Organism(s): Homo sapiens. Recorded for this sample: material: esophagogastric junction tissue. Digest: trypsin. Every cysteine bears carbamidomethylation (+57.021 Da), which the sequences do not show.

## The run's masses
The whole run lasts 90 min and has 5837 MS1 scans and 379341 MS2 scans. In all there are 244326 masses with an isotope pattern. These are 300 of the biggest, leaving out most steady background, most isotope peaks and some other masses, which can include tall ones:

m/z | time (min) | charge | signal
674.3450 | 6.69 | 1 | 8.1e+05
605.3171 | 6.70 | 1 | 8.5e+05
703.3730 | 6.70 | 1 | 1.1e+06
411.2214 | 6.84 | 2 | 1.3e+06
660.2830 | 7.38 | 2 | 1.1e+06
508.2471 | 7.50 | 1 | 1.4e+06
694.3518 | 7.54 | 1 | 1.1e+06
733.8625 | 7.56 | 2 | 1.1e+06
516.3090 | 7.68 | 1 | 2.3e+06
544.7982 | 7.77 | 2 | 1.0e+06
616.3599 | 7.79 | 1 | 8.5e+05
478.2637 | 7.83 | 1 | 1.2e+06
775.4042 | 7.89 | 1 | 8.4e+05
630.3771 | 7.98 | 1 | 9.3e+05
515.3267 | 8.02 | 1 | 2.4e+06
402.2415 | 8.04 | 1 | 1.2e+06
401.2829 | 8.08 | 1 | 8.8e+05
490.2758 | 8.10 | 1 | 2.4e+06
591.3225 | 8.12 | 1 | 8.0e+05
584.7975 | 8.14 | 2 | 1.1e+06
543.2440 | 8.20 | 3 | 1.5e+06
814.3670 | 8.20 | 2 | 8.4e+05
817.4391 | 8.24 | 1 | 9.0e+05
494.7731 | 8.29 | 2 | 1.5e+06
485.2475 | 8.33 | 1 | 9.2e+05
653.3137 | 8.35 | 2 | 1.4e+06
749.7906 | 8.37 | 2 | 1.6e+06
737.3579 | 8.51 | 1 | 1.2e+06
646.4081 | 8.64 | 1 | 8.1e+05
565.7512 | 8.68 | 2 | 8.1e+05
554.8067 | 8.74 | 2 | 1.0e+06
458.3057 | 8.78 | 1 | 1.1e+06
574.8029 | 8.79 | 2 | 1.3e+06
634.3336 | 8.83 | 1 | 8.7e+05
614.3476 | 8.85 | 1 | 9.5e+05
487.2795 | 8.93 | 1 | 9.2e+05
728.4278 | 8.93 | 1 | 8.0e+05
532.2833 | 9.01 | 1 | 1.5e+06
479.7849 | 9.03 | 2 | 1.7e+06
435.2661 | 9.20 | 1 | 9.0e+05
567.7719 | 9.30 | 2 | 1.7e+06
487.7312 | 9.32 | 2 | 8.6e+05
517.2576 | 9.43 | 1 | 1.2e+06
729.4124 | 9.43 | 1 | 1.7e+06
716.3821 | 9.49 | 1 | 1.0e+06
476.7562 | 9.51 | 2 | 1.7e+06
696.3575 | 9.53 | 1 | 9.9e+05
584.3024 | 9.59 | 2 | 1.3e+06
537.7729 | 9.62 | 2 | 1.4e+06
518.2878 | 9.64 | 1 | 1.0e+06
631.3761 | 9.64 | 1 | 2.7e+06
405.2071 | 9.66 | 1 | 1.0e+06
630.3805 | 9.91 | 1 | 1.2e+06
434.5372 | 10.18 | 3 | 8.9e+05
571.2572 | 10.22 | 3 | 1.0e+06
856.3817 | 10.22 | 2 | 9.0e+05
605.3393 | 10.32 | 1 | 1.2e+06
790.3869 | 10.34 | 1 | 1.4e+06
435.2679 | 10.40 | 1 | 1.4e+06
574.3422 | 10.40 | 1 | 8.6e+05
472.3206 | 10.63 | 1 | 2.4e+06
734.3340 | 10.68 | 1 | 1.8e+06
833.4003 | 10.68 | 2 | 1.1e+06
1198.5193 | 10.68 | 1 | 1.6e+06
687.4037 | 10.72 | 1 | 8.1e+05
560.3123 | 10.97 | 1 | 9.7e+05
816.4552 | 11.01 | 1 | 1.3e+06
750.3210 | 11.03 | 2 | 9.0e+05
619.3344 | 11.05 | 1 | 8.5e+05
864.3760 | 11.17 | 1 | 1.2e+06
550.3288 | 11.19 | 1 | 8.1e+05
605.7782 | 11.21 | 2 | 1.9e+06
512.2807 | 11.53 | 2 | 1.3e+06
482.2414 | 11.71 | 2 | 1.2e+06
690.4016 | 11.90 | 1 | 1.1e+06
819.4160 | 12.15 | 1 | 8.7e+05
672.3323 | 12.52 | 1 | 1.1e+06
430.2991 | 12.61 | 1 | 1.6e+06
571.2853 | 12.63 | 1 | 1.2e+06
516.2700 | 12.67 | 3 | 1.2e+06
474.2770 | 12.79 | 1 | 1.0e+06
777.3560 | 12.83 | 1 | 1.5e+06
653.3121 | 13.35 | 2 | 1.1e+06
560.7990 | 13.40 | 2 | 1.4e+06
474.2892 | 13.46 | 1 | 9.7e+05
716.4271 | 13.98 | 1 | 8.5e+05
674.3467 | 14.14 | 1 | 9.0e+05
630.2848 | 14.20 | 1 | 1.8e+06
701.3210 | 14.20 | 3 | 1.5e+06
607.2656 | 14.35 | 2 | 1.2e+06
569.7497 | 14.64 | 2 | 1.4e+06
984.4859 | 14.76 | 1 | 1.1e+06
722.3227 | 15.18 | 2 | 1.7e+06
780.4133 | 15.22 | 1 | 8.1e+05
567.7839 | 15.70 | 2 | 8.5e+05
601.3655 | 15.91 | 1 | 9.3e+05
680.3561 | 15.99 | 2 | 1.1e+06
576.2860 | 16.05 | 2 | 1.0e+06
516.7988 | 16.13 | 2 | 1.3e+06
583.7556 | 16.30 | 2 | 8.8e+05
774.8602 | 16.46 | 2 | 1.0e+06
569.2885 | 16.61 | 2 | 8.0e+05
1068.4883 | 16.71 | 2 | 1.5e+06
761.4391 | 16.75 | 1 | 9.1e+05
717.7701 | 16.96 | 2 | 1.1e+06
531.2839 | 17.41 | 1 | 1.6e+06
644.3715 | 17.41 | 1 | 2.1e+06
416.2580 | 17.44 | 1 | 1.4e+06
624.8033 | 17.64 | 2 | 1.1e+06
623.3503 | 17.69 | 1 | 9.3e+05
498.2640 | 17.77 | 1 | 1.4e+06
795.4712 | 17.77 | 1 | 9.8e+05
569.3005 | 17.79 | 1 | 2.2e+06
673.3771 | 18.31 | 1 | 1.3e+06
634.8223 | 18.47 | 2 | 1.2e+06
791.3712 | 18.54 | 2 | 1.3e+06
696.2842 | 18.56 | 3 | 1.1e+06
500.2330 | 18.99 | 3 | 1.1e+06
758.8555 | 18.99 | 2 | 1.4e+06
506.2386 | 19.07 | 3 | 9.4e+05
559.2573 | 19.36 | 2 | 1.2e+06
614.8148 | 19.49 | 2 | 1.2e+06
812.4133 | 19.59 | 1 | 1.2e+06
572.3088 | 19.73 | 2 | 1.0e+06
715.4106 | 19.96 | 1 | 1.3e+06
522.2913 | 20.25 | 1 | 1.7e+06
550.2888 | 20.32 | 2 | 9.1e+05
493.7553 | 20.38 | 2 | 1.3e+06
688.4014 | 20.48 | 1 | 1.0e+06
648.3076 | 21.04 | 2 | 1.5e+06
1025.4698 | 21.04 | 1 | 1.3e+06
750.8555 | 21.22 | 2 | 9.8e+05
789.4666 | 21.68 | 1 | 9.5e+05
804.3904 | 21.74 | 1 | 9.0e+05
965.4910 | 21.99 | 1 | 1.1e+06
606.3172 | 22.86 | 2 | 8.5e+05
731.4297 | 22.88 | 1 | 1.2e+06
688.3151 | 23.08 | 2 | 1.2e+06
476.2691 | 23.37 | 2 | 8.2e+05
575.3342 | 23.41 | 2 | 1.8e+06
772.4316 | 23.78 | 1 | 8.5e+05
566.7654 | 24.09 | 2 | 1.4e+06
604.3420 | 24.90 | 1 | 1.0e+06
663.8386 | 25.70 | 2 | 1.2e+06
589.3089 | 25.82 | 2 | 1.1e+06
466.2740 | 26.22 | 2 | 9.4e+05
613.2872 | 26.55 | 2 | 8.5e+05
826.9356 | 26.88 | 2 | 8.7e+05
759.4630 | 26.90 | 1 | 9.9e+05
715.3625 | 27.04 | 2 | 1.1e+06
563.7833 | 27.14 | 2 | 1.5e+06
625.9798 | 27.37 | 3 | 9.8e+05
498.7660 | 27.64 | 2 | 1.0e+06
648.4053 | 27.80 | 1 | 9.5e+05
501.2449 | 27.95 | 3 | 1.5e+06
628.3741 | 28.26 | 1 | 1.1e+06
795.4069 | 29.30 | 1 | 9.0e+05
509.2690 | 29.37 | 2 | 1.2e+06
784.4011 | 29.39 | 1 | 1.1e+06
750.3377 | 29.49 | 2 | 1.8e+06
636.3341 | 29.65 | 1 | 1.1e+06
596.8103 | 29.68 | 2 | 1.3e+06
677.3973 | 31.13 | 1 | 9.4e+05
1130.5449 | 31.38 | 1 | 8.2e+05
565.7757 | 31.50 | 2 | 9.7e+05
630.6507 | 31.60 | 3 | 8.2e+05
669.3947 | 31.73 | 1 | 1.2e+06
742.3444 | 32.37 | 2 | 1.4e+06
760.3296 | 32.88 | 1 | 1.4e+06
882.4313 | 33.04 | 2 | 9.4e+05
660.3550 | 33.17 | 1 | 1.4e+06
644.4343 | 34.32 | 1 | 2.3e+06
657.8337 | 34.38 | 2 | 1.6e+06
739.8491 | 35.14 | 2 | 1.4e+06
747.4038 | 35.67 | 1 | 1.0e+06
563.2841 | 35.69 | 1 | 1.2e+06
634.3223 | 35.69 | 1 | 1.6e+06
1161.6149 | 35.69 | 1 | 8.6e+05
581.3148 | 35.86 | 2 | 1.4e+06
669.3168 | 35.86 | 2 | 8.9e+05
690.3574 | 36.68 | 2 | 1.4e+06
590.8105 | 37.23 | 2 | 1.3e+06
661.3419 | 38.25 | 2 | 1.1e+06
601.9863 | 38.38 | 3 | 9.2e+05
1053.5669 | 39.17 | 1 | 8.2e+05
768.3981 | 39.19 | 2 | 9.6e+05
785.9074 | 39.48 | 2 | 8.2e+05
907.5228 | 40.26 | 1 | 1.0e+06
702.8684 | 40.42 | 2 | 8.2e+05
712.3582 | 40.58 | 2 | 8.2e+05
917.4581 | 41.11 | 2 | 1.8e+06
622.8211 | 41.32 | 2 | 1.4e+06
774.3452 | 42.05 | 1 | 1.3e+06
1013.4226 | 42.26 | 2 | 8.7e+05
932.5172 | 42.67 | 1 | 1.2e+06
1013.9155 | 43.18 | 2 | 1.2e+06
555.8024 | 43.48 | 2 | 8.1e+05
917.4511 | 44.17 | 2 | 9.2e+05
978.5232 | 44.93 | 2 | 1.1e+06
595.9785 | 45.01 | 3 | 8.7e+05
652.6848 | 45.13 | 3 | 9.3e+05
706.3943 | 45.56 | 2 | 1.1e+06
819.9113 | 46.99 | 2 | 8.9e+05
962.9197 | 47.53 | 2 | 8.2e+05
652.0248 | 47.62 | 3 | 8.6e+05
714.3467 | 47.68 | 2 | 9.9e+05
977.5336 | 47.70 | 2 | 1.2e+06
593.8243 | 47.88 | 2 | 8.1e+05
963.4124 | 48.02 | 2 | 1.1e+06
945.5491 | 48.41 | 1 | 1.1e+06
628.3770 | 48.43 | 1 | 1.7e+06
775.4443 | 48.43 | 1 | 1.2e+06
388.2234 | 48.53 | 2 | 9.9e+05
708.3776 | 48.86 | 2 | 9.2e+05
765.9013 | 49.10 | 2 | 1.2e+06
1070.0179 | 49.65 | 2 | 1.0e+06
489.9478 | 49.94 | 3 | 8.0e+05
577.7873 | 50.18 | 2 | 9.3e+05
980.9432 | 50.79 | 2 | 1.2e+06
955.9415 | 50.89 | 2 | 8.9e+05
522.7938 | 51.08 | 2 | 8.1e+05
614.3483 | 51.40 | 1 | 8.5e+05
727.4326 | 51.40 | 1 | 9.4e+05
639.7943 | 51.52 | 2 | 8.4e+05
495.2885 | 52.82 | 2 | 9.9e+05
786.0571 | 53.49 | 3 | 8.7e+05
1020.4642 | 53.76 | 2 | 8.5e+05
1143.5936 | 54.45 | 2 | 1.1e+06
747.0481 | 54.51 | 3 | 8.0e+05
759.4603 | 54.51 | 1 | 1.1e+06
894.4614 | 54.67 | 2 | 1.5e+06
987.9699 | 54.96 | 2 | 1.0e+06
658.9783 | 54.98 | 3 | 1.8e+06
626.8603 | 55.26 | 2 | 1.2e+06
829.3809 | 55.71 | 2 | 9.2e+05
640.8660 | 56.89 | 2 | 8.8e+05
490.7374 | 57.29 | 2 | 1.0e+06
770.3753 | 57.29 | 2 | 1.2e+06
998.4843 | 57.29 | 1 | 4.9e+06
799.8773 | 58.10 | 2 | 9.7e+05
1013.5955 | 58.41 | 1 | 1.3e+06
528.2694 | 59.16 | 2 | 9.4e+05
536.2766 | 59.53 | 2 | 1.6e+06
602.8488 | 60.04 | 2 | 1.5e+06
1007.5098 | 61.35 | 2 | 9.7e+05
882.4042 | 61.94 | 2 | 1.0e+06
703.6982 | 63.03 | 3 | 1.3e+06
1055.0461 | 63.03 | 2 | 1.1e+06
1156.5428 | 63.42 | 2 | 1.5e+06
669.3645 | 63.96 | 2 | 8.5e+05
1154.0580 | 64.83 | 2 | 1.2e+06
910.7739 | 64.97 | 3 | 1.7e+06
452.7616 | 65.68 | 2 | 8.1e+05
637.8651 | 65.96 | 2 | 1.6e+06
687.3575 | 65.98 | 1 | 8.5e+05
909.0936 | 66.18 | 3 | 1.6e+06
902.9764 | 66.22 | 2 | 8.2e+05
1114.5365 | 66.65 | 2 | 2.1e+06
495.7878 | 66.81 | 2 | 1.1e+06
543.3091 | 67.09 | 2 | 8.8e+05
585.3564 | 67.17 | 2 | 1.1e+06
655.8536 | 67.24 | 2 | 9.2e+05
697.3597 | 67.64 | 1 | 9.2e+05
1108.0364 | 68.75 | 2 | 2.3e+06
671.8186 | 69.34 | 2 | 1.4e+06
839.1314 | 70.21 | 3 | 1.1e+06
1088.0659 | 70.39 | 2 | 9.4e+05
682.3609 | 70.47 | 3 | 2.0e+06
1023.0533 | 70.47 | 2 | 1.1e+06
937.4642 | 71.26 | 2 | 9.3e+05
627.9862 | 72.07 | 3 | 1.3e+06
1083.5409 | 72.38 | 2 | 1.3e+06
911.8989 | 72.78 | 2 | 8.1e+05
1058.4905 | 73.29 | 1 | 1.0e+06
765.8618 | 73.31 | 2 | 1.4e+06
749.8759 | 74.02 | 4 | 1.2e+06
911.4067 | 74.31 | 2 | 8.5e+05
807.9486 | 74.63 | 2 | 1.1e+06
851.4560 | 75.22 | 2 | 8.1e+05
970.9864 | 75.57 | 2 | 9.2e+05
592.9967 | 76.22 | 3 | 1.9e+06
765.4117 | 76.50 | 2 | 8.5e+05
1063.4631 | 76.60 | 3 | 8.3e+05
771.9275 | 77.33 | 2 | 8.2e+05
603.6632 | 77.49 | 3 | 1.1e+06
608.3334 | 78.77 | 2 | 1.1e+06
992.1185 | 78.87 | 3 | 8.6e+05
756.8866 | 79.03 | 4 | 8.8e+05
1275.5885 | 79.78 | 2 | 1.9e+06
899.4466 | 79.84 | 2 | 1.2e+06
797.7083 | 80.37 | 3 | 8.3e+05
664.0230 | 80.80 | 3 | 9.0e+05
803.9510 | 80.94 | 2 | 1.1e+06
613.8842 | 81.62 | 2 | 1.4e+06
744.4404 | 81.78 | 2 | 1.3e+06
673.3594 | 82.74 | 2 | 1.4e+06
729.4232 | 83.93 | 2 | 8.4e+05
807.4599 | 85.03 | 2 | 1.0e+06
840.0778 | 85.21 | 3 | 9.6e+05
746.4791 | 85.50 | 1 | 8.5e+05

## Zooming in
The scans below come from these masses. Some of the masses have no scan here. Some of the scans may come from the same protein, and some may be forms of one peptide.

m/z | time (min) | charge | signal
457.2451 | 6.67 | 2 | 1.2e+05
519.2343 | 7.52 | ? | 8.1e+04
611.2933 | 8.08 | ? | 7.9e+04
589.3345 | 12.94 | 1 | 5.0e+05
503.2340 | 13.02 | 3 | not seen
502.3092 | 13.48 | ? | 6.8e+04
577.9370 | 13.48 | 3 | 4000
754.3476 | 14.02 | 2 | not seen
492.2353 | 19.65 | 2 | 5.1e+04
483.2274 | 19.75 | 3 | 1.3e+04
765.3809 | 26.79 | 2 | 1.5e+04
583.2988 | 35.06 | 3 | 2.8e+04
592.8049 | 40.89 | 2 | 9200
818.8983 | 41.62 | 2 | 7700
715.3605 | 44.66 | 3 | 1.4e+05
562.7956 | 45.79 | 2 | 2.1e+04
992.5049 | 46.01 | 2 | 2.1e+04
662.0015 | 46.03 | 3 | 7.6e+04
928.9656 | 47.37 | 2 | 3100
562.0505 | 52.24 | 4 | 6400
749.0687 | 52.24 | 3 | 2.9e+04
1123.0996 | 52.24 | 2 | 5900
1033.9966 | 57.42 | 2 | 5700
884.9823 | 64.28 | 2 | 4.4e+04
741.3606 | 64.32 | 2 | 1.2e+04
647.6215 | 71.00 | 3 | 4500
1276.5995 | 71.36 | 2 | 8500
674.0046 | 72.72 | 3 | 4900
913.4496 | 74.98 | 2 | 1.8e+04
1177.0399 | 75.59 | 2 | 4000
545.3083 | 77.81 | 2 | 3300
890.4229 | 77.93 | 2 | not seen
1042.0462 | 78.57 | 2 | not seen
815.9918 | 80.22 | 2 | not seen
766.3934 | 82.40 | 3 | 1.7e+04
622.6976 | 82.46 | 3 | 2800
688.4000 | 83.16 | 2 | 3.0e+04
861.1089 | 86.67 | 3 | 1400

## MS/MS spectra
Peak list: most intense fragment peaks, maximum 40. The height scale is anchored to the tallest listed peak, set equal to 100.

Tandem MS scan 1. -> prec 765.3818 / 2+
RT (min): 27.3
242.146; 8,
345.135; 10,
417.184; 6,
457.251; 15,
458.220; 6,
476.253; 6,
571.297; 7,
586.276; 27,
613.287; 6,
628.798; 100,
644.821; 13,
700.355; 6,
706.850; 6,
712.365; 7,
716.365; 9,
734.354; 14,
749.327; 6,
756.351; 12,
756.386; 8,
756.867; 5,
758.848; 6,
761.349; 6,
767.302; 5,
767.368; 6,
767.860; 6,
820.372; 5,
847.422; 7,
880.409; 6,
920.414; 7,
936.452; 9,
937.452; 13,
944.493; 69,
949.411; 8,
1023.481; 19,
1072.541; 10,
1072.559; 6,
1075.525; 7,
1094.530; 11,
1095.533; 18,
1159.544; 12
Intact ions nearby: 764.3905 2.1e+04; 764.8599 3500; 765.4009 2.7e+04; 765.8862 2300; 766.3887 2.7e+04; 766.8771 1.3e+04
Labelled peaks: 457.25 = y4; 571.30 = y5; 734.35 = y6; 944.49 = y8; 1072.56 = y9; 644.82 = y11^2; 242.15 = b2; 458.22 = b4; 586.28 = b5; 756.39 = prec-H2O^2; 756.87 = prec-NH3^2
Potential peptides:
1. LQTDQPIYNPGQR | very high, 99%

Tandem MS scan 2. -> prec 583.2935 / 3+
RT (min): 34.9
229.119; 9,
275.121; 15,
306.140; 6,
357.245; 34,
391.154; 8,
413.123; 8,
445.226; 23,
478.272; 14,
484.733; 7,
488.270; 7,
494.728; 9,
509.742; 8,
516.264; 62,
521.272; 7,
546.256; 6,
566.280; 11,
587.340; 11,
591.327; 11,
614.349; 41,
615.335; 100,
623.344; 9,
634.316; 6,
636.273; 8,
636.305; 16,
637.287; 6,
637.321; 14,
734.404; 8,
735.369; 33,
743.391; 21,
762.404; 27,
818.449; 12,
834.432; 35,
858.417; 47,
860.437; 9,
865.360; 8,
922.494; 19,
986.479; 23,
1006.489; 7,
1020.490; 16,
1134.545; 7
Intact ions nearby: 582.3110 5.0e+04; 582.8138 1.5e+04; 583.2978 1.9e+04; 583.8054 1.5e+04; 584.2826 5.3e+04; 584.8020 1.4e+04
Labelled peaks: 357.25 = y3; 614.35 = y6; 743.39 = y7; 858.42 = y8; 986.48 = y9; 275.12 = b2; 445.23 = b4; 516.26 = b5; 615.34 = b6; 762.40 = b7; 1134.55 = b10; 484.73 = y9-H2O^2; 494.73 = b9-NH3^2; 488.27 = a5; 587.34 = a6; 734.40 = a7
Potential peptides:
1. HHGLAVFQDEGAEPLK | very high, 99%

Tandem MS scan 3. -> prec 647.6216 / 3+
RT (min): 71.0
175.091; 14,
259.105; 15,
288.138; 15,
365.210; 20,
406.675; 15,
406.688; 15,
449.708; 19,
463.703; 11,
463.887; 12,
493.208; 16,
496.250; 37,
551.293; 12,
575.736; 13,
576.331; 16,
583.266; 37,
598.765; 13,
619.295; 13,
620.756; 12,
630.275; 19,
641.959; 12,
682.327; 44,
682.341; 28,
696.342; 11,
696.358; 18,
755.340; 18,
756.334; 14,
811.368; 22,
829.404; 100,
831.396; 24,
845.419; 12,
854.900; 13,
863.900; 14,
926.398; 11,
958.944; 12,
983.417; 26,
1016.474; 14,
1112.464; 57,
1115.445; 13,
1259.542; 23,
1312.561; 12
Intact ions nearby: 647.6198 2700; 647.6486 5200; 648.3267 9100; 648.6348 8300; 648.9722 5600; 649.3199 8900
Labelled peaks: 496.25 = y4; 682.34 = y5; 829.40 = y6; 583.27 = b5; 696.34 = b6; 811.37 = b7; 926.40 = b8; 463.70 = b8^2; 983.42 = b9; 1112.46 = b10; 1259.54 = b11; 630.28 = b11^2; 406.69 = y6-NH3^2; 641.96 = prec-NH3^3
Potential peptides:
1. LCHTALDDGEFWMAFK | very high, 99%

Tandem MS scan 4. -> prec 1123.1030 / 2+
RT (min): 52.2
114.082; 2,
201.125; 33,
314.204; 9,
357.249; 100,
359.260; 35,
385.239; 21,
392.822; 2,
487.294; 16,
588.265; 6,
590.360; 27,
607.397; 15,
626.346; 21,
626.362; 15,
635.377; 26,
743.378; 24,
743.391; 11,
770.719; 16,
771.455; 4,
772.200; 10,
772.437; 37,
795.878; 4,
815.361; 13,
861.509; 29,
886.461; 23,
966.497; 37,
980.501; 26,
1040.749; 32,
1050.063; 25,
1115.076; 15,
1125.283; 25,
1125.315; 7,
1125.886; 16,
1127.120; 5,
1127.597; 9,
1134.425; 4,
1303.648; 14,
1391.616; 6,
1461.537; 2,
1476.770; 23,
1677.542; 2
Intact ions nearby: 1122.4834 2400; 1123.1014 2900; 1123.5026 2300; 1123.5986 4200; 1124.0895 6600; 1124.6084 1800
Relative to scan 2, the neutral mass is about 497.33 Da heavier. Recurring here: scan 2's y3 and y7. Shifted by that mass: scan 2's b2 to 772.44 (b7 here).
Labelled peaks: 357.25 = y3; 743.39 = y7; 1303.65 = y12; 966.50 = y18^2; 201.13 = b2; 314.20 = b3; 385.24 = b4; 635.38 = b6; 772.44 = b7; 1050.06 = b20^2
Potential peptides:
1. VTIALHHGLAVFQDEGAEPLK | high, 90%

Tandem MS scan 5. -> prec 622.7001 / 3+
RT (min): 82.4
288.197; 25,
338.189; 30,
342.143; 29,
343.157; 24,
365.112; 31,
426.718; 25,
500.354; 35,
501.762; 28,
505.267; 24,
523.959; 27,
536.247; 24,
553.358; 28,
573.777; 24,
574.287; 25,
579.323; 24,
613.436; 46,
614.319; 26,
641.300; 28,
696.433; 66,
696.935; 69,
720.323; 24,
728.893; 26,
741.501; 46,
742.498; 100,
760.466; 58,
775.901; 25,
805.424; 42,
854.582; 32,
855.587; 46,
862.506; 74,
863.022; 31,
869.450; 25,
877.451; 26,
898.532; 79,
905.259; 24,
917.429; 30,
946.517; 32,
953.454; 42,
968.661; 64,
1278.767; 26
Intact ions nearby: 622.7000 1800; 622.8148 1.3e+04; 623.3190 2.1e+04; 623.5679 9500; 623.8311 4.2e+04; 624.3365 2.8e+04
Labelled peaks: 288.20 = y2; 500.35 = y4; 613.44 = y5; 741.50 = y6; 854.58 = y7; 1278.77 = y11; 696.43 = y12^2; 760.47 = y13^2; 862.51 = y15^2; 696.94 = y12^2 isotope
Potential peptides:
1. AAGFQLSSHLLQLIVLR | very high, 99%

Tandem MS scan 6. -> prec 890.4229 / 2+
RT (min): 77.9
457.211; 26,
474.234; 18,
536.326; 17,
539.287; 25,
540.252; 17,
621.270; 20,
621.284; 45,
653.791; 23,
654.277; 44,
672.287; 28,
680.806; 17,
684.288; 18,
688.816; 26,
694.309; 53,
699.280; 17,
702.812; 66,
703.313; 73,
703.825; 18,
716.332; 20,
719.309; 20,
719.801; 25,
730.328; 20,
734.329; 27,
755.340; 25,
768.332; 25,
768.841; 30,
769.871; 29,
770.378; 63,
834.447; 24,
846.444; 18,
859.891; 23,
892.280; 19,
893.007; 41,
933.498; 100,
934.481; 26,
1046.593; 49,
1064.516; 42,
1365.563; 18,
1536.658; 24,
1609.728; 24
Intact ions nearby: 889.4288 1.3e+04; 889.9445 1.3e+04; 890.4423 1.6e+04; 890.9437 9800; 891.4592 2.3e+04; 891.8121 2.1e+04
Labelled peaks: 539.29 = y4; 1609.73 = y14; 621.28 = b12^2; 702.81 = b13^2; 768.33 = b14^2; 703.31 = b13^2 isotope
Potential peptides:
1. AVGSGATFSHYYYMIL | low, 55%

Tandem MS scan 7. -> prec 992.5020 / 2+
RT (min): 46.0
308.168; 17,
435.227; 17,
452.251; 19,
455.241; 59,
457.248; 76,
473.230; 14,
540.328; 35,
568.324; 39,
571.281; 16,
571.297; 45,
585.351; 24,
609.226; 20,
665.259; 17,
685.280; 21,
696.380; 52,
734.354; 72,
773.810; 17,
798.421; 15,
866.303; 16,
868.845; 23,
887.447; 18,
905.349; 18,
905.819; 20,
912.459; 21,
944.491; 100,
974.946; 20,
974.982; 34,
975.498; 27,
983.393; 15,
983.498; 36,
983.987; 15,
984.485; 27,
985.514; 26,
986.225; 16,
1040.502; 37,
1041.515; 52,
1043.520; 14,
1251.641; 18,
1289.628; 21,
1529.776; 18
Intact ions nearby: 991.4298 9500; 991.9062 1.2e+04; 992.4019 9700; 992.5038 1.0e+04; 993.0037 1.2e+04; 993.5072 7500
Relative to scan 1, the neutral mass is about 454.24 Da heavier. Shared peaks include that scan's y4, y5, y6 and y8. Moved by the same mass: scan 1's b2 to 696.38 (b6 here), b4 to 912.46 (b8 here), b5 to 1040.50 (b9 here).
Labelled peaks: 457.25 = y4; 571.30 = y5; 734.35 = y6; 944.49 = y8; 1529.78 = y13; 308.17 = b3; 455.24 = b4; 568.32 = b5; 696.38 = b6; 912.46 = b8; 1040.50 = b9; 540.33 = a5; 983.50 = prec-H2O^2; 983.99 = prec-NH3^2; 984.49 = prec-NH3^2 isotope
Potential peptides:
1. GHLFLQTDQPIYNPGQR | very high, 99%

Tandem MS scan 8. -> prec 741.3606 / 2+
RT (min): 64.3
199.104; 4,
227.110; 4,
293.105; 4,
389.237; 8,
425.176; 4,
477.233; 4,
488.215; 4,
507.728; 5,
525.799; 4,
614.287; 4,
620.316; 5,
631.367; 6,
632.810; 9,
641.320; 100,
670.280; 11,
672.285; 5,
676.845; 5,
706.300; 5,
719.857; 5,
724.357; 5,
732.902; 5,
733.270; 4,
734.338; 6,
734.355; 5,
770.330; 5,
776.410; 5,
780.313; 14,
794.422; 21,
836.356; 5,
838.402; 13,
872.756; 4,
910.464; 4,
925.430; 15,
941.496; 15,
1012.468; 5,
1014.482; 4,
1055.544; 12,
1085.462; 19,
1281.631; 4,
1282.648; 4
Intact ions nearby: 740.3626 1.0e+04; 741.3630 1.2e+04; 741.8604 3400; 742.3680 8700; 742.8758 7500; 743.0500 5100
Labelled peaks: 389.24 = y3; 631.37 = y5; 794.42 = y6; 941.50 = y7; 1055.54 = y8; 1281.63 = y10; 641.32 = y10^2; 676.85 = y11^2; 776.41 = y6-H2O; 632.81 = y10-NH3^2; 670.28 = b6-H2O; 488.22 = int. PENF; 780.31 = int. PENFYE
Potential peptides:
1. EAPENFYEILEK | very high, 99%

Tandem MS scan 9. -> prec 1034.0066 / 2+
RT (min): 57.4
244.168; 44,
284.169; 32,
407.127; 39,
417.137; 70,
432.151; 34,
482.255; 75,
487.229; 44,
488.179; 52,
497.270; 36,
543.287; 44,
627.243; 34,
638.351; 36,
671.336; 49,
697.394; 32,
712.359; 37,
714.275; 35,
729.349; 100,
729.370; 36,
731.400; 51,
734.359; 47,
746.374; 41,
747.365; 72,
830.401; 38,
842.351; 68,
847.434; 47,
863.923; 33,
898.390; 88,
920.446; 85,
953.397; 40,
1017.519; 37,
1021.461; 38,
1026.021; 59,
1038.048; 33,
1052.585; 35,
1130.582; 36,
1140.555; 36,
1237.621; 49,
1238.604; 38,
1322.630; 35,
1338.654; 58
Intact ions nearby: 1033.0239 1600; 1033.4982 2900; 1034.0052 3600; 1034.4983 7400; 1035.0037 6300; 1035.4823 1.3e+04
Labelled peaks: 284.17 = y2; 712.36 = y6; 1140.56 = y10; 1237.62 = y11; 1338.65 = y12; 729.37 = b6; 830.40 = b7
Potential peptides:
1. VEICNLTPDALEEDAIHK | high, 90%

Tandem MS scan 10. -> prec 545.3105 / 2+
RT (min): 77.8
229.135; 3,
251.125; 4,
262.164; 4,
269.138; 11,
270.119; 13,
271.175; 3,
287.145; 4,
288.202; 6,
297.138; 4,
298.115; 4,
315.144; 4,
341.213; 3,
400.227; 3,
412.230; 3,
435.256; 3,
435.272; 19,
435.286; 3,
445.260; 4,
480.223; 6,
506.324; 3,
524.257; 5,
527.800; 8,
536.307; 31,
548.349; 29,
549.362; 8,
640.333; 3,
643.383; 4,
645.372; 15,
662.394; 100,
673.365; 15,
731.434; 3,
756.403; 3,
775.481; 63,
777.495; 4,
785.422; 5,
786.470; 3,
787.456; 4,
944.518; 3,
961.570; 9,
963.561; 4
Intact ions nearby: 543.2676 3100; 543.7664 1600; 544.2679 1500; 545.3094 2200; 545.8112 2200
Labelled peaks: 288.20 = y2; 435.27 = y3; 548.35 = y4; 662.39 = y5; 775.48 = y6; 961.57 = y7; 315.14 = b2; 271.18 = y2-NH3; 645.37 = y5-NH3; 944.52 = y7-NH3; 297.14 = b2-H2O; 298.12 = b2-NH3; 524.26 = b4-H2O; 287.15 = a2; 400.23 = a3; 536.31 = prec-H2O^2
Potential peptides:
1. QWINLFLR | very high, 99%

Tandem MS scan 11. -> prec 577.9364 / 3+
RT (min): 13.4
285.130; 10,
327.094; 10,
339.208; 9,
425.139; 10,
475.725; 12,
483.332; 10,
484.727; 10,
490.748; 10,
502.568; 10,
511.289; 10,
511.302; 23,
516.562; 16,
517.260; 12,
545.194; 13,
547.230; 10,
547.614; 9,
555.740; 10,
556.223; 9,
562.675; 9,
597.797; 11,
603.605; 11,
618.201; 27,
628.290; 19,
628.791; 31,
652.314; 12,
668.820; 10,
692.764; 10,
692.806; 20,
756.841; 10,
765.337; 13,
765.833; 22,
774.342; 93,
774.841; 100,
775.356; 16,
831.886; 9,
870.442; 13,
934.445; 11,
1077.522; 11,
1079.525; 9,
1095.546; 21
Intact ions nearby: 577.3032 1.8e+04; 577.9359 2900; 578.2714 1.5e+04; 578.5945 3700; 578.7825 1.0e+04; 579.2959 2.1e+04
Labelled peaks: 511.30 = y4; 1095.55 = y9; 628.29 = y10^2; 692.81 = y11^2; 774.34 = y12^2; 516.56 = y12^3; 490.75 = y8-H2O^2; 1077.52 = y9-H2O; 765.34 = y12-H2O^2; 765.83 = y12-NH3^2; 774.84 = y12^2 isotope
Potential peptides:
1. AIYECPDKDEHLNK | high, 90%

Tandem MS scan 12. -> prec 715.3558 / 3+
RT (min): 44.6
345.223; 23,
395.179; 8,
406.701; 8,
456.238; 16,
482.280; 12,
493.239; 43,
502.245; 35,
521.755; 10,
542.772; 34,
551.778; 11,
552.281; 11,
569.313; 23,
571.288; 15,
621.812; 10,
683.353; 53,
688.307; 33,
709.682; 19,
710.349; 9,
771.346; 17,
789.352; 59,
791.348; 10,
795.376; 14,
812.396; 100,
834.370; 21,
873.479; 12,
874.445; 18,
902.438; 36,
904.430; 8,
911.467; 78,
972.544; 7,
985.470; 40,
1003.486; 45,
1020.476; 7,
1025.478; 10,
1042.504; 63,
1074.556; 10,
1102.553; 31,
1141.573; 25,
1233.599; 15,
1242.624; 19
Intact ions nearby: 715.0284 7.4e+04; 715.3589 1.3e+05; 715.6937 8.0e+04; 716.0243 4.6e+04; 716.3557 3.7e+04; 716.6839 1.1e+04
Labelled peaks: 345.22 = y3; 482.28 = y4; 569.31 = y5; 683.35 = y6; 812.40 = y7; 406.70 = y7^2; 911.47 = y8; 456.24 = y8^2; 1042.50 = y9; 521.76 = y9^2; 1141.57 = y10; 571.29 = y10^2; 1242.62 = y11; 621.81 = y11^2; 688.31 = b6; 789.35 = b7; 395.18 = b7^2; 902.44 = b8; 1003.49 = b9; 502.25 = b9^2; 1102.55 = b10; 551.78 = b10^2; 1233.60 = b11; 985.47 = b18^2; 552.28 = y5-NH3; 795.38 = y7-NH3; 1025.48 = y9-NH3; 771.35 = b7-H2O; 493.24 = b9-H2O^2; 542.77 = b10-H2O^2; 874.45 = a8; 1074.56 = a10; 709.68 = prec-NH3^3
Potential peptides:
1. MRPSTDTITVMVENSHGLR | very high, 99%

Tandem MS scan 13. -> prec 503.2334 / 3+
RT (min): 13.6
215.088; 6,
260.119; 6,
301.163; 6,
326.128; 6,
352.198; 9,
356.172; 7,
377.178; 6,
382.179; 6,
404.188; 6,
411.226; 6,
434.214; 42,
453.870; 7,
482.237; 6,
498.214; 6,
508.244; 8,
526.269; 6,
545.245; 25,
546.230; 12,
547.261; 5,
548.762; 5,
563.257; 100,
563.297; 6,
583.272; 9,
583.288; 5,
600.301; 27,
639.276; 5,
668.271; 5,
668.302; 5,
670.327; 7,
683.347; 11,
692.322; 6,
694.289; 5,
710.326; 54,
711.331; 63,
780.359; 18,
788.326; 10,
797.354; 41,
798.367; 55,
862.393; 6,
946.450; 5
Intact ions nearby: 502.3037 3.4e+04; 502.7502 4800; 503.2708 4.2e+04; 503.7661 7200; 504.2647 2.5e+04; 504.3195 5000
Labelled peaks: 434.21 = y3; 563.26 = y4; 710.33 = y5; 797.35 = y6; 352.20 = b3; 583.29 = b6; 711.33 = b7; 356.17 = b7^2; 798.37 = b8; 545.25 = y4-H2O; 546.23 = y4-NH3; 692.32 = y5-H2O; 508.24 = b5-H2O; 780.36 = b8-H2O; 683.35 = a7
Potential peptides:
1. ITHSSGQSFEQMR | very high, 99%

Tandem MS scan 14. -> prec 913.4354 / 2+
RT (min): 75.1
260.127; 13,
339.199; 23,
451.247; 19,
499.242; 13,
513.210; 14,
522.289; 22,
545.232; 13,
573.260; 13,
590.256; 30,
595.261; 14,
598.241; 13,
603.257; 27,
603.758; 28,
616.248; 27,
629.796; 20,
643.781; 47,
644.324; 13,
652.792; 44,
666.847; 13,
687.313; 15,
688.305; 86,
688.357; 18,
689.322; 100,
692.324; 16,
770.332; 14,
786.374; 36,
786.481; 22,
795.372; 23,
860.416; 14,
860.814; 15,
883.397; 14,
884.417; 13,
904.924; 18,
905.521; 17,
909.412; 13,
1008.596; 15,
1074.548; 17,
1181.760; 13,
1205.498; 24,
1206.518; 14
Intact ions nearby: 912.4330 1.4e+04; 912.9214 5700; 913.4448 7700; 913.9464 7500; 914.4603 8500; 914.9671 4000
Labelled peaks: 451.25 = y4; 522.29 = y5; 590.26 = b6; 689.32 = b7; 1205.50 = b12; 904.92 = prec-NH3^2
Potential peptides:
1. SM[Oxidation]QGGLVGNDETVALTAF | high, 90%

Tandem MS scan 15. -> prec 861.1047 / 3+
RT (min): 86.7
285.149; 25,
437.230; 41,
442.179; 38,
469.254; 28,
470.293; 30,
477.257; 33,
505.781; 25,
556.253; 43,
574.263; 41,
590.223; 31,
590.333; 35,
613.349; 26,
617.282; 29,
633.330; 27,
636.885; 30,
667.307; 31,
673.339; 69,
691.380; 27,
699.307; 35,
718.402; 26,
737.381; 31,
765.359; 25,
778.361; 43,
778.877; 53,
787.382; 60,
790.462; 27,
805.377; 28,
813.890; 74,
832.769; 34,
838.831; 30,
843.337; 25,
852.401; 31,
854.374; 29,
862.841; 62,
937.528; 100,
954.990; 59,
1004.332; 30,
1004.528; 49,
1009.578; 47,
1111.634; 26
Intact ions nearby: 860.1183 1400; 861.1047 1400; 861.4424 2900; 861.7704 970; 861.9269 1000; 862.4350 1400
Labelled peaks: 477.26 = y4; 590.33 = y5; 691.38 = y6; 790.46 = y7; 937.53 = y8; 954.99 = y18^2; 1004.53 = y19^2; 574.26 = b6; 673.34 = b7; 556.25 = b6-H2O
Potential peptides:
1. SMQGGLVGNDETVALTAFVTIALHH | high, 90%

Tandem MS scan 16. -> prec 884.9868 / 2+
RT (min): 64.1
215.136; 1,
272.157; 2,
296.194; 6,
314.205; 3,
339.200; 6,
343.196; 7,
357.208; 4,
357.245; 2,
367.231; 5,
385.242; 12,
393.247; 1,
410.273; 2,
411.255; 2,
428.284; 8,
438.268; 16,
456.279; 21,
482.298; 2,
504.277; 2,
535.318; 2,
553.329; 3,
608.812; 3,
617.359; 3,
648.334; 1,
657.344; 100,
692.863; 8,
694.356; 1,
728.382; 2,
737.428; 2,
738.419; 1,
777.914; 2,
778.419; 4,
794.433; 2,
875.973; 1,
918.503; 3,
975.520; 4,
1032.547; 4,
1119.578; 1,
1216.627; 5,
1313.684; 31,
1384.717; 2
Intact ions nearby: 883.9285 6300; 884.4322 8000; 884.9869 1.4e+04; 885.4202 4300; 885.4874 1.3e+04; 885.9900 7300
Labelled peaks: 504.28 = y4; 617.36 = y5; 918.50 = y8; 975.52 = y9; 1032.55 = y10; 1119.58 = y11; 1216.63 = y12; 608.81 = y12^2; 1313.68 = y13; 657.34 = y13^2; 1384.72 = y14; 692.86 = y14^2; 728.38 = y15^2; 777.91 = y16^2; 215.14 = b2; 314.21 = b3; 385.24 = b4; 456.28 = b5; 553.33 = b6; 737.43 = b8; 794.43 = b9; 648.33 = y13-H2O^2; 296.19 = b3-H2O; 367.23 = b4-H2O; 438.27 = b5-H2O; 535.32 = b6-H2O; 357.25 = a4; 428.28 = a5; 875.97 = prec-H2O^2; 272.16 = int. TVA; 339.20 = int. VAAP; 343.20 = int. TVAA; 778.42 = y16^2 isotope
Potential peptides:
1. LTVAAPPSGGPGFLSIER | very high, 99%

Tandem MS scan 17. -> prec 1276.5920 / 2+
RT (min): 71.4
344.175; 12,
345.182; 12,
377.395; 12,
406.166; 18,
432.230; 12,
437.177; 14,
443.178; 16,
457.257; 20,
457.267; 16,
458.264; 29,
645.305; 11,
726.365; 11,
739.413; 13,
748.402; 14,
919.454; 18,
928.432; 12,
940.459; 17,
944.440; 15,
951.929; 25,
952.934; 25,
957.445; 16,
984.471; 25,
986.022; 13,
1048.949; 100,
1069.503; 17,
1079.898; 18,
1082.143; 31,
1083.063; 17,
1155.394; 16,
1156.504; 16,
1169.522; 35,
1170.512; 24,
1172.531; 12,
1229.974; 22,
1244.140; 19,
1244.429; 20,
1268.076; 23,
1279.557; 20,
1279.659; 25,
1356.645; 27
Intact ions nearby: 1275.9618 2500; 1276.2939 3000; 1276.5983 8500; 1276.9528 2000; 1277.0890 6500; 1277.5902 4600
Labelled peaks: 957.45 = y8; 1169.52 = y10; 457.27 = b4; 726.37 = b7; 928.43 = b9; 1268.08 = prec-NH3^2
Potential peptides:
1. TLEIPGN[Deamidated]SDPNMIPDGDFNSYVR | low, 50%
2. TLEIPGNSDPNMIPDGDFNSYVR via the M+1 peak | very low, 5%
Either deamidation, or the instrument picked a heavier isotope.

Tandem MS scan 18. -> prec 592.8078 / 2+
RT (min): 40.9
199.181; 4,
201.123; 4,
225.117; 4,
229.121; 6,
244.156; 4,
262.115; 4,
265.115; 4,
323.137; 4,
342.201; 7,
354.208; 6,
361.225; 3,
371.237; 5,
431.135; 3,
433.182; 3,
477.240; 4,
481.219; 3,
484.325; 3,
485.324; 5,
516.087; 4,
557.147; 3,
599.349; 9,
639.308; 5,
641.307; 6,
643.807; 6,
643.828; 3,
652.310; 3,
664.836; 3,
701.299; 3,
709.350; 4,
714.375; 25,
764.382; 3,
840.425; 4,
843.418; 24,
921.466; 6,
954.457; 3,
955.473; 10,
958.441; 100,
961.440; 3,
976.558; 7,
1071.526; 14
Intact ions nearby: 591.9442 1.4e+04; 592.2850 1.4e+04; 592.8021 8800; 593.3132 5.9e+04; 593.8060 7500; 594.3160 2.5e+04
Labelled peaks: 371.24 = y3; 484.33 = y4; 599.35 = y5; 714.38 = y6; 843.42 = y7; 958.44 = y8; 1071.53 = y9; 342.20 = b3; 701.30 = b6; 354.21 = y3-NH3; 199.18 = a2
Potential peptides:
1. LIDEDDIPVR | very high, 99%

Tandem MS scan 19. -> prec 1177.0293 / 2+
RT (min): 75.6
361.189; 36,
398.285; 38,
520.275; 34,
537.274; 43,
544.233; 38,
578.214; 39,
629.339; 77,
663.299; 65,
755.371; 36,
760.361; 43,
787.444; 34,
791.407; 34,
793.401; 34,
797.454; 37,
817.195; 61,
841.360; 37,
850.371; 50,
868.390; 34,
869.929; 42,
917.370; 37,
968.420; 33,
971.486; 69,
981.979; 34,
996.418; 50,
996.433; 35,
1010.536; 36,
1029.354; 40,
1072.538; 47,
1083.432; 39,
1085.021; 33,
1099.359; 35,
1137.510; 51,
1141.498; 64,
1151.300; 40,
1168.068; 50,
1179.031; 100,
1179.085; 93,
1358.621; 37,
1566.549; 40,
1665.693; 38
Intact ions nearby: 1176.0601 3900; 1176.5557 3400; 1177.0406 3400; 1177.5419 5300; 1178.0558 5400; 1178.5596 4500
Labelled peaks: 663.30 = b6; 996.43 = b9
Potential peptides:
1. GTLFEDADFPASNSSLFYSER | very low, 35%

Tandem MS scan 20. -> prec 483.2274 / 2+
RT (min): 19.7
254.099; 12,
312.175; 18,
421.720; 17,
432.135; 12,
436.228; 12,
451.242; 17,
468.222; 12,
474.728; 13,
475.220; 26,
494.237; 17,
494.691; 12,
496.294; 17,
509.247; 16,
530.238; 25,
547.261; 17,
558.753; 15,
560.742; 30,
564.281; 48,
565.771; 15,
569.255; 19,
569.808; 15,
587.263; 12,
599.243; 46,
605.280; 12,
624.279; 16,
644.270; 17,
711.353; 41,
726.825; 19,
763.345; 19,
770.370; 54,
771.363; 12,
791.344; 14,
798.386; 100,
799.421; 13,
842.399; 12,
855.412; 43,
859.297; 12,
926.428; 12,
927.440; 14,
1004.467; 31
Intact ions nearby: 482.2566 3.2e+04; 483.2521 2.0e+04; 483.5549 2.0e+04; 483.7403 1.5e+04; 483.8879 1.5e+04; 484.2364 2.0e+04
Labelled peaks: no ion series assigned
Potential peptides: none found

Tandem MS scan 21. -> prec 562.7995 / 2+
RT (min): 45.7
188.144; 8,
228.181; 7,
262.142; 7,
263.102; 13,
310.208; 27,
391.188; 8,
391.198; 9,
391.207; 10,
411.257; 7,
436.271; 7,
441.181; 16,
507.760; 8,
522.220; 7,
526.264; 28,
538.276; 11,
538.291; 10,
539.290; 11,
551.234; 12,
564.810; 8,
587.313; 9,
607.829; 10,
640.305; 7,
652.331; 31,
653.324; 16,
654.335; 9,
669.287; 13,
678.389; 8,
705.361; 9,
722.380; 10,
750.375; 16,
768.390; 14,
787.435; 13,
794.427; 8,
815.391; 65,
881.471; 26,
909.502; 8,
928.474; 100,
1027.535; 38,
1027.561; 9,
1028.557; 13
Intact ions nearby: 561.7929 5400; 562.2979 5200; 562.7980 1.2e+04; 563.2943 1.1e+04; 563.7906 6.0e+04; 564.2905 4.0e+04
Labelled peaks: 262.14 = y2; 538.29 = y4; 652.33 = y5; 815.39 = y6; 928.47 = y7; 1027.54 = y8; 310.21 = b3; 587.31 = b5; 750.38 = b6; 722.38 = a6; 391.20 = int. LYN
Potential peptides:
1. PVLYNYLDK | very high, 99%

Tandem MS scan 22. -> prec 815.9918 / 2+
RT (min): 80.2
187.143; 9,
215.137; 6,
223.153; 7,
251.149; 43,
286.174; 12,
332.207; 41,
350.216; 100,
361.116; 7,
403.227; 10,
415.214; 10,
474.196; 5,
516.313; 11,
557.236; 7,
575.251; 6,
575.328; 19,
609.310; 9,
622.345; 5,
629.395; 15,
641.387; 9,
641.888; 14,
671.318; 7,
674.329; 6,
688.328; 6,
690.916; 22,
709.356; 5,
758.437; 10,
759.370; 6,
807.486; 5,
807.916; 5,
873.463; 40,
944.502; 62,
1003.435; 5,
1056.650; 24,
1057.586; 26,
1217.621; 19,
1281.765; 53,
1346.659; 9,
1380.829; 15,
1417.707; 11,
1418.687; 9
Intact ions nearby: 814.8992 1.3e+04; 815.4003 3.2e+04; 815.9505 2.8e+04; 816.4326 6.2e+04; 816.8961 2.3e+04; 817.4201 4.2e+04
Labelled peaks: 1056.65 = y9; 1281.77 = y12; 641.39 = y12^2; 1380.83 = y13; 690.92 = y13^2; 251.15 = b2; 350.22 = b3; 575.33 = b6; 332.21 = b3-H2O; 223.15 = a2; 807.49 = prec-NH3^2
Potential peptides:
1. HLVPGAPFLLQALVR | low, 60%
Likely also present: TIAECLADELINAAK, 2+, precursor 816.41. Ions: 215.14 = b2; 286.17 = b3; 403.23 = y4; 415.21 = b4; 516.31 = y5; 629.40 = y6; 688.33 = b6; 758.44 = y7; 759.37 = b7; 873.46 = y8; 944.50 = y9; 1003.44 = b9; 1057.59 = y10; 1346.66 = y12

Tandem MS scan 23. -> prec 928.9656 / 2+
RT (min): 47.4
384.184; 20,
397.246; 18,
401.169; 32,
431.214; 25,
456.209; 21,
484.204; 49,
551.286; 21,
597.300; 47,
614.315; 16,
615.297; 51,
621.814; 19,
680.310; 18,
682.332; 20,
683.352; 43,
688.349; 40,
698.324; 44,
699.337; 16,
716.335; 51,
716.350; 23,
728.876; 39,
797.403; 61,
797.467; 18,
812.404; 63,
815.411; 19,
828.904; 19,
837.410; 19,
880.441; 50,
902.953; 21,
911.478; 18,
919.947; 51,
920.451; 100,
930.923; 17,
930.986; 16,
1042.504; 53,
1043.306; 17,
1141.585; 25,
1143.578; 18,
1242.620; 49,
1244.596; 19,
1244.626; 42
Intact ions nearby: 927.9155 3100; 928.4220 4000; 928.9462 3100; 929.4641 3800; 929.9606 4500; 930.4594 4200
Compared with scan 12, the neutral mass is about 287.13 Da lighter. Shared peaks include scan 12's y6, y7, y8, y9, y10, y11 and y11^2. Shifted by that mass: that scan's b6 to 401.17 (b4 here), b8 to 615.30 (b6 here), b9 to 716.35 (b7 here), b10 to 815.41 (b8 here).
Labelled peaks: 683.35 = y6; 812.40 = y7; 911.48 = y8; 1042.50 = y9; 1141.59 = y10; 1242.62 = y11; 621.81 = y11^2; 728.88 = y13^2; 880.44 = y16^2; 401.17 = b4; 615.30 = b6; 716.35 = b7; 815.41 = b8; 484.20 = b5-H2O; 698.32 = b7-H2O; 797.40 = b8-H2O; 688.35 = a7; 919.95 = prec-H2O^2; 920.45 = prec-NH3^2; 431.21 = int. TDTI
Potential peptides:
1. PSTDTITVMVENSHGLR | very high, 99%

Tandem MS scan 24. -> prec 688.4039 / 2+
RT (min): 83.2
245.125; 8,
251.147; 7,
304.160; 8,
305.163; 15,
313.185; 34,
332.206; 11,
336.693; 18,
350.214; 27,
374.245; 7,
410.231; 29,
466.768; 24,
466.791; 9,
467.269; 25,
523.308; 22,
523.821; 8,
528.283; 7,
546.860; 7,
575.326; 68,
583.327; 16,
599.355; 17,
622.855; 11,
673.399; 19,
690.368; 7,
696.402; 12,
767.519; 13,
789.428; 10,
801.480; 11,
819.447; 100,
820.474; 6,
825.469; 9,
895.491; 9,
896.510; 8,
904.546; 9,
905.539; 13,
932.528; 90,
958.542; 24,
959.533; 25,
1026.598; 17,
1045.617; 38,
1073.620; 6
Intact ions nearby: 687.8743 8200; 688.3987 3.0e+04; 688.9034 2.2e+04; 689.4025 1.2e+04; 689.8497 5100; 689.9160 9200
Labelled peaks: 801.48 = y7; 1026.60 = y10; 251.15 = b2; 350.21 = b3; 575.33 = b6; 336.69 = b7^2; 819.45 = b8; 410.23 = b8^2; 932.53 = b9; 466.77 = b9^2; 1045.62 = b10; 523.31 = b10^2; 622.86 = b12^2; 313.19 = y3-H2O; 332.21 = b3-H2O; 245.13 = int. PF; 599.36 = int. PFLLQ; 467.27 = b9^2 isotope
Potential peptides:
1. HLVPGAPFLLQAL | very high, 99%

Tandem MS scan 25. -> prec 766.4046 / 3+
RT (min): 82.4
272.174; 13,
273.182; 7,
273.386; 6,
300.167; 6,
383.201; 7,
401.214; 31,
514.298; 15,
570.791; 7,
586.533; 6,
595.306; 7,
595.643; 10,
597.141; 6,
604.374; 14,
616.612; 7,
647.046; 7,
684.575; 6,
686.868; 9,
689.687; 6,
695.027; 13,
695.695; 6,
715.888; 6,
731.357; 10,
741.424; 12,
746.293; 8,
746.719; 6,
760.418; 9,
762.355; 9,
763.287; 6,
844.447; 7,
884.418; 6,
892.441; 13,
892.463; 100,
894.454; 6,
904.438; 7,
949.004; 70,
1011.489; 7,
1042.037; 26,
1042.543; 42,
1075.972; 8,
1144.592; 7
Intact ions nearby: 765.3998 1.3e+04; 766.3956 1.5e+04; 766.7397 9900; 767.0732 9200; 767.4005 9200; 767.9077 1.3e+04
Labelled peaks: 604.37 = y6; 741.42 = y7; 892.46 = y16^2; 949.00 = y17^2; 1042.04 = y18^2; 695.03 = y18^3; 401.21 = b3; 514.30 = b4; 383.20 = b3-H2O; 760.42 = prec-H2O^3; 1042.54 = y18^2 isotope
Potential peptides:
1. TLWLPDSLTTWEIHGLSLSK | high, 90%

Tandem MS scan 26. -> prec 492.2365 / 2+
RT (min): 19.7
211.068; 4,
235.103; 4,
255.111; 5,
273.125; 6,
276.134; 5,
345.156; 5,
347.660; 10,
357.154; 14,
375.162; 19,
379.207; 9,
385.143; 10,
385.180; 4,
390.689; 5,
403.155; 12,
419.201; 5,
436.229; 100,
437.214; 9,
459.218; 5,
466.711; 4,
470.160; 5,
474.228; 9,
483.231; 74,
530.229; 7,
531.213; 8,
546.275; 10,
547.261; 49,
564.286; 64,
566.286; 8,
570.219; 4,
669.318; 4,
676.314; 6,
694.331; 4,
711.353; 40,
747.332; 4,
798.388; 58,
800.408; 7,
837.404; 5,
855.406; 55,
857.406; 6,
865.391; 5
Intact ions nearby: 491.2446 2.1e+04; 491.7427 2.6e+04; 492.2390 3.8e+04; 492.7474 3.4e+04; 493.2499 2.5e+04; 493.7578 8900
Labelled peaks: 379.21 = y3; 436.23 = y4; 564.29 = y5; 711.35 = y6; 798.39 = y7; 855.41 = y8; 419.20 = y4-NH3; 547.26 = y5-NH3; 694.33 = y6-NH3; 390.69 = y7-H2O^2; 837.40 = y8-H2O; 255.11 = b3-H2O; 403.16 = b4-NH3; 530.23 = b5-H2O; 531.21 = b5-NH3; 483.23 = prec-H2O^2; 276.13 = int. FQ
Potential peptides:
1. QGSFQGGFR | very high, 99%

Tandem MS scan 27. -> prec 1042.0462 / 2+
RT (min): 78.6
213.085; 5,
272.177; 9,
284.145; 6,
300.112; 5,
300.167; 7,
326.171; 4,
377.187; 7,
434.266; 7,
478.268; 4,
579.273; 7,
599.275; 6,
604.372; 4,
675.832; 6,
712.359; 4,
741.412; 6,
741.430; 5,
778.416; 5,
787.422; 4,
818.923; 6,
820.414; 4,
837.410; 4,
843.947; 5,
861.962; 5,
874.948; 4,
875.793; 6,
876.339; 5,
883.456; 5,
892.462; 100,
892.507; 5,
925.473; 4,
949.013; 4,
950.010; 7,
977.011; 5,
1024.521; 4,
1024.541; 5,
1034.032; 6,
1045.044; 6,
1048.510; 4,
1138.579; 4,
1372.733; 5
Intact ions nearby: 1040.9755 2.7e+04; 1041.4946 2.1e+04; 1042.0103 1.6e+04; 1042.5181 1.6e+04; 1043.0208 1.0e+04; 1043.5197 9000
Compared with scan 25, this peptide measures about 214.11 Da lighter. Shared peaks include that scan's y6, y7, y16^2 and y17^2.
Labelled peaks: 434.27 = y4; 604.37 = y6; 741.43 = y7; 843.95 = y15^2; 892.46 = y16^2; 949.01 = y17^2; 300.17 = b2; 599.28 = b5; 712.36 = b6; 925.47 = b16^2; 883.46 = y16-H2O^2; 272.18 = a2; 326.17 = int. LPD
Potential peptides:
1. WLPDSLTTWEIHGLSLSK | very high, 99%

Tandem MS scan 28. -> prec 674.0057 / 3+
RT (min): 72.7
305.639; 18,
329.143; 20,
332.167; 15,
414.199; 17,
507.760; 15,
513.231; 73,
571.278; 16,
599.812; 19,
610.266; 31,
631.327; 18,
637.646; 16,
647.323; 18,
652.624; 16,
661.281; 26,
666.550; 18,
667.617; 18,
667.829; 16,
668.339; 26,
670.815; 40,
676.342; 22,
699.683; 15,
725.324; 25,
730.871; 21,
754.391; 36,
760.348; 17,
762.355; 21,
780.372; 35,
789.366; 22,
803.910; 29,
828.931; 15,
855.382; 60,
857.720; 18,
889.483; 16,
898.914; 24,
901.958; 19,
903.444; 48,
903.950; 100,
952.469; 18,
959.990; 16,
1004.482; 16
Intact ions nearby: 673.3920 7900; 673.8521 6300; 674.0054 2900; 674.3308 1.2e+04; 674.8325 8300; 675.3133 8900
Labelled peaks: 329.14 = y2; 513.23 = y4; 903.44 = y16^2; 959.99 = y17^2; 754.39 = b14^2; 668.34 = prec-NH3^3; 903.95 = y16^2 isotope
Potential peptides:
1. TLTSVSVFVDHHLAPSFY | low, 60%

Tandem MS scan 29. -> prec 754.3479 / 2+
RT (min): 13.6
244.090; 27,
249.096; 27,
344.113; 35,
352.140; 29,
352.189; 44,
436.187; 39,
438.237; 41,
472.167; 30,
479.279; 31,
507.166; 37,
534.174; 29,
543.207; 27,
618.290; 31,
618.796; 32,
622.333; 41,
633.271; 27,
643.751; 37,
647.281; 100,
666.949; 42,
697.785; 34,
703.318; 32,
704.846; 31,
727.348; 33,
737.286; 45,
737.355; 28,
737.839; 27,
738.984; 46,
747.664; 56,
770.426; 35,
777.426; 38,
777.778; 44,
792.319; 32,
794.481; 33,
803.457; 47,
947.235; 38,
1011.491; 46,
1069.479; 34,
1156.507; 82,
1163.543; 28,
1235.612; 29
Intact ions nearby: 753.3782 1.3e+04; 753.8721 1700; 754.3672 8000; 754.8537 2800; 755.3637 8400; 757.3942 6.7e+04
Labelled peaks: 1069.48 = y9; 1156.51 = y10; 647.28 = y11^2
Potential peptides:
1. ITHSSGQSFEQMR | high, 90%

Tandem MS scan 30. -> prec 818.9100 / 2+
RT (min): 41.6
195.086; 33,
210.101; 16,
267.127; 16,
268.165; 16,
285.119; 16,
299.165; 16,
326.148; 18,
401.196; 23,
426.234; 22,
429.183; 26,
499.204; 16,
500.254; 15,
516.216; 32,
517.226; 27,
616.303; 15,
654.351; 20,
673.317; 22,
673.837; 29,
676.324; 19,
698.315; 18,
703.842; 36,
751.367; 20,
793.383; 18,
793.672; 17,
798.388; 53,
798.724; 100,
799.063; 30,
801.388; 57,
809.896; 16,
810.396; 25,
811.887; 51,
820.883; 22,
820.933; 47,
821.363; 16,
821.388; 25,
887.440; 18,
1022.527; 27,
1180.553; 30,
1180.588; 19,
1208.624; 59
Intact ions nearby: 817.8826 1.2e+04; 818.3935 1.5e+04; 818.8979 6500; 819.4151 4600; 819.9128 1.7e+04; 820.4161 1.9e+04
Labelled peaks: 751.37 = y6; 1022.53 = y9; 1208.62 = y11; 195.09 = b2; 429.18 = b4; 516.22 = b5; 698.32 = b7-H2O; 809.90 = prec-H2O^2; 810.40 = prec-NH3^2
Potential peptides:
1. GHAYSVTGIDQVSFR | high, 90%

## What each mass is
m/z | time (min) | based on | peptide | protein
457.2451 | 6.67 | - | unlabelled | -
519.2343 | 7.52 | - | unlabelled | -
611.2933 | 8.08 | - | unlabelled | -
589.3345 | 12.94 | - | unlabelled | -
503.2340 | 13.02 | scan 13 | ITHSSGQSFEQMR | CAPN9
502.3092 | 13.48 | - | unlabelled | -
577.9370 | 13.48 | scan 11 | AIYECPDKDEHLNK | CAPN9
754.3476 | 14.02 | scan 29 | ITHSSGQSFEQMR | CAPN9
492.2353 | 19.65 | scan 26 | QGSFQGGFR | C4A (or a close relative)
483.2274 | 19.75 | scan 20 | unlabelled | -
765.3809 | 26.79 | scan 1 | LQTDQPIYNPGQR | C4A (or a close relative)
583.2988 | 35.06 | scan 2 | HHGLAVFQDEGAEPLK | C4A (or a close relative)
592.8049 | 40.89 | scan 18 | LIDEDDIPVR | C4A (or a close relative)
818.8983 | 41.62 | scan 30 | GHAYSVTGIDQVSFR | CAPN9
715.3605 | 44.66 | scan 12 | MRPSTDTITVMVENSHGLR | C4A (or a close relative)
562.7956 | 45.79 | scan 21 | PVLYNYLDK | C4A (or a close relative)
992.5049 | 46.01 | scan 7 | GHLFLQTDQPIYNPGQR | C4A (or a close relative)
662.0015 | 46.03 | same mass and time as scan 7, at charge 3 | GHLFLQTDQPIYNPGQR | C4A (or a close relative)
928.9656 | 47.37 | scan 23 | PSTDTITVMVENSHGLR | C4A (or a close relative)
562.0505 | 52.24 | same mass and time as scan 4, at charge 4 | VTIALHHGLAVFQDEGAEPLK | C4A (or a close relative)
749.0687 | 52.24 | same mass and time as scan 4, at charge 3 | VTIALHHGLAVFQDEGAEPLK | C4A (or a close relative)
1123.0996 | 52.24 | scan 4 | VTIALHHGLAVFQDEGAEPLK | C4A (or a close relative)
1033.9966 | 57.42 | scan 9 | VEICNLTPDALEEDAIHK | CAPN9
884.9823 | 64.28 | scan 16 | LTVAAPPSGGPGFLSIER | C4A (or a close relative)
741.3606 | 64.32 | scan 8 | EAPENFYEILEK | CAPN9
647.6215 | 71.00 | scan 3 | LCHTALDDGEFWMAFK | CAPN9
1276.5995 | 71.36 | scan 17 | TLEIPGN[Deamidated]SDPNMIPDGDFNSYVR (uncertain) | C4A (or a close relative), if the peptide is right
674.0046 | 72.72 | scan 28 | TLTSVSVFVDHHLAPSFY (uncertain) | C4A (or a close relative), if the peptide is right
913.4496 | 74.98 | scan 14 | SM[Oxidation]QGGLVGNDETVALTAF | C4A (or a close relative)
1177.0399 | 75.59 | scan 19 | GTLFEDADFPASNSSLFYSER (only a guess) | CAPN9, if the peptide is right
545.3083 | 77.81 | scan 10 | QWINLFLR | CAPN9
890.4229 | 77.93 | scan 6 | AVGSGATFSHYYYMIL (uncertain) | C4A (or a close relative), if the peptide is right
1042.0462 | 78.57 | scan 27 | WLPDSLTTWEIHGLSLSK | C4A (or a close relative)
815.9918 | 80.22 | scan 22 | HLVPGAPFLLQALVR (uncertain) | C4A (or a close relative), if the peptide is right
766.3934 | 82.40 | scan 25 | TLWLPDSLTTWEIHGLSLSK | C4A (or a close relative)
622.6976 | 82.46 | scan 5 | AAGFQLSSHLLQLIVLR | CAPN9
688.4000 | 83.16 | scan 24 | HLVPGAPFLLQAL | C4A (or a close relative)
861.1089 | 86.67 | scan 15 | SMQGGLVGNDETVALTAFVTIALHH | C4A (or a close relative)

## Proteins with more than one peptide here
- Scans 1, 2, 4, 7, 12, 14, 15, 16, 18, 21, 23, 24, 25, 26 and 27: 15 peptides of Complement C4-A (C4A, P0C0L4). These scans cover residues 139-155, 167-185, 377-389, 460-477, 766-775, 796-815, 853-861, 1127-1165 and 1292-1300 of its 1744 residues. Each could also come from a close relative. Scans 6, 17, 22 and 28 may belong here too.
- Scans 3, 5, 8, 9, 10, 11, 13, 29 and 30: 8 peptides of Calpain-9 (CAPN9, O14815). These scans cover residues 21-33, 211-222, 253-267, 307-322, 331-348, 421-434, 595-602 and 622-638 of its 690 residues. Scan 19 may belong here too.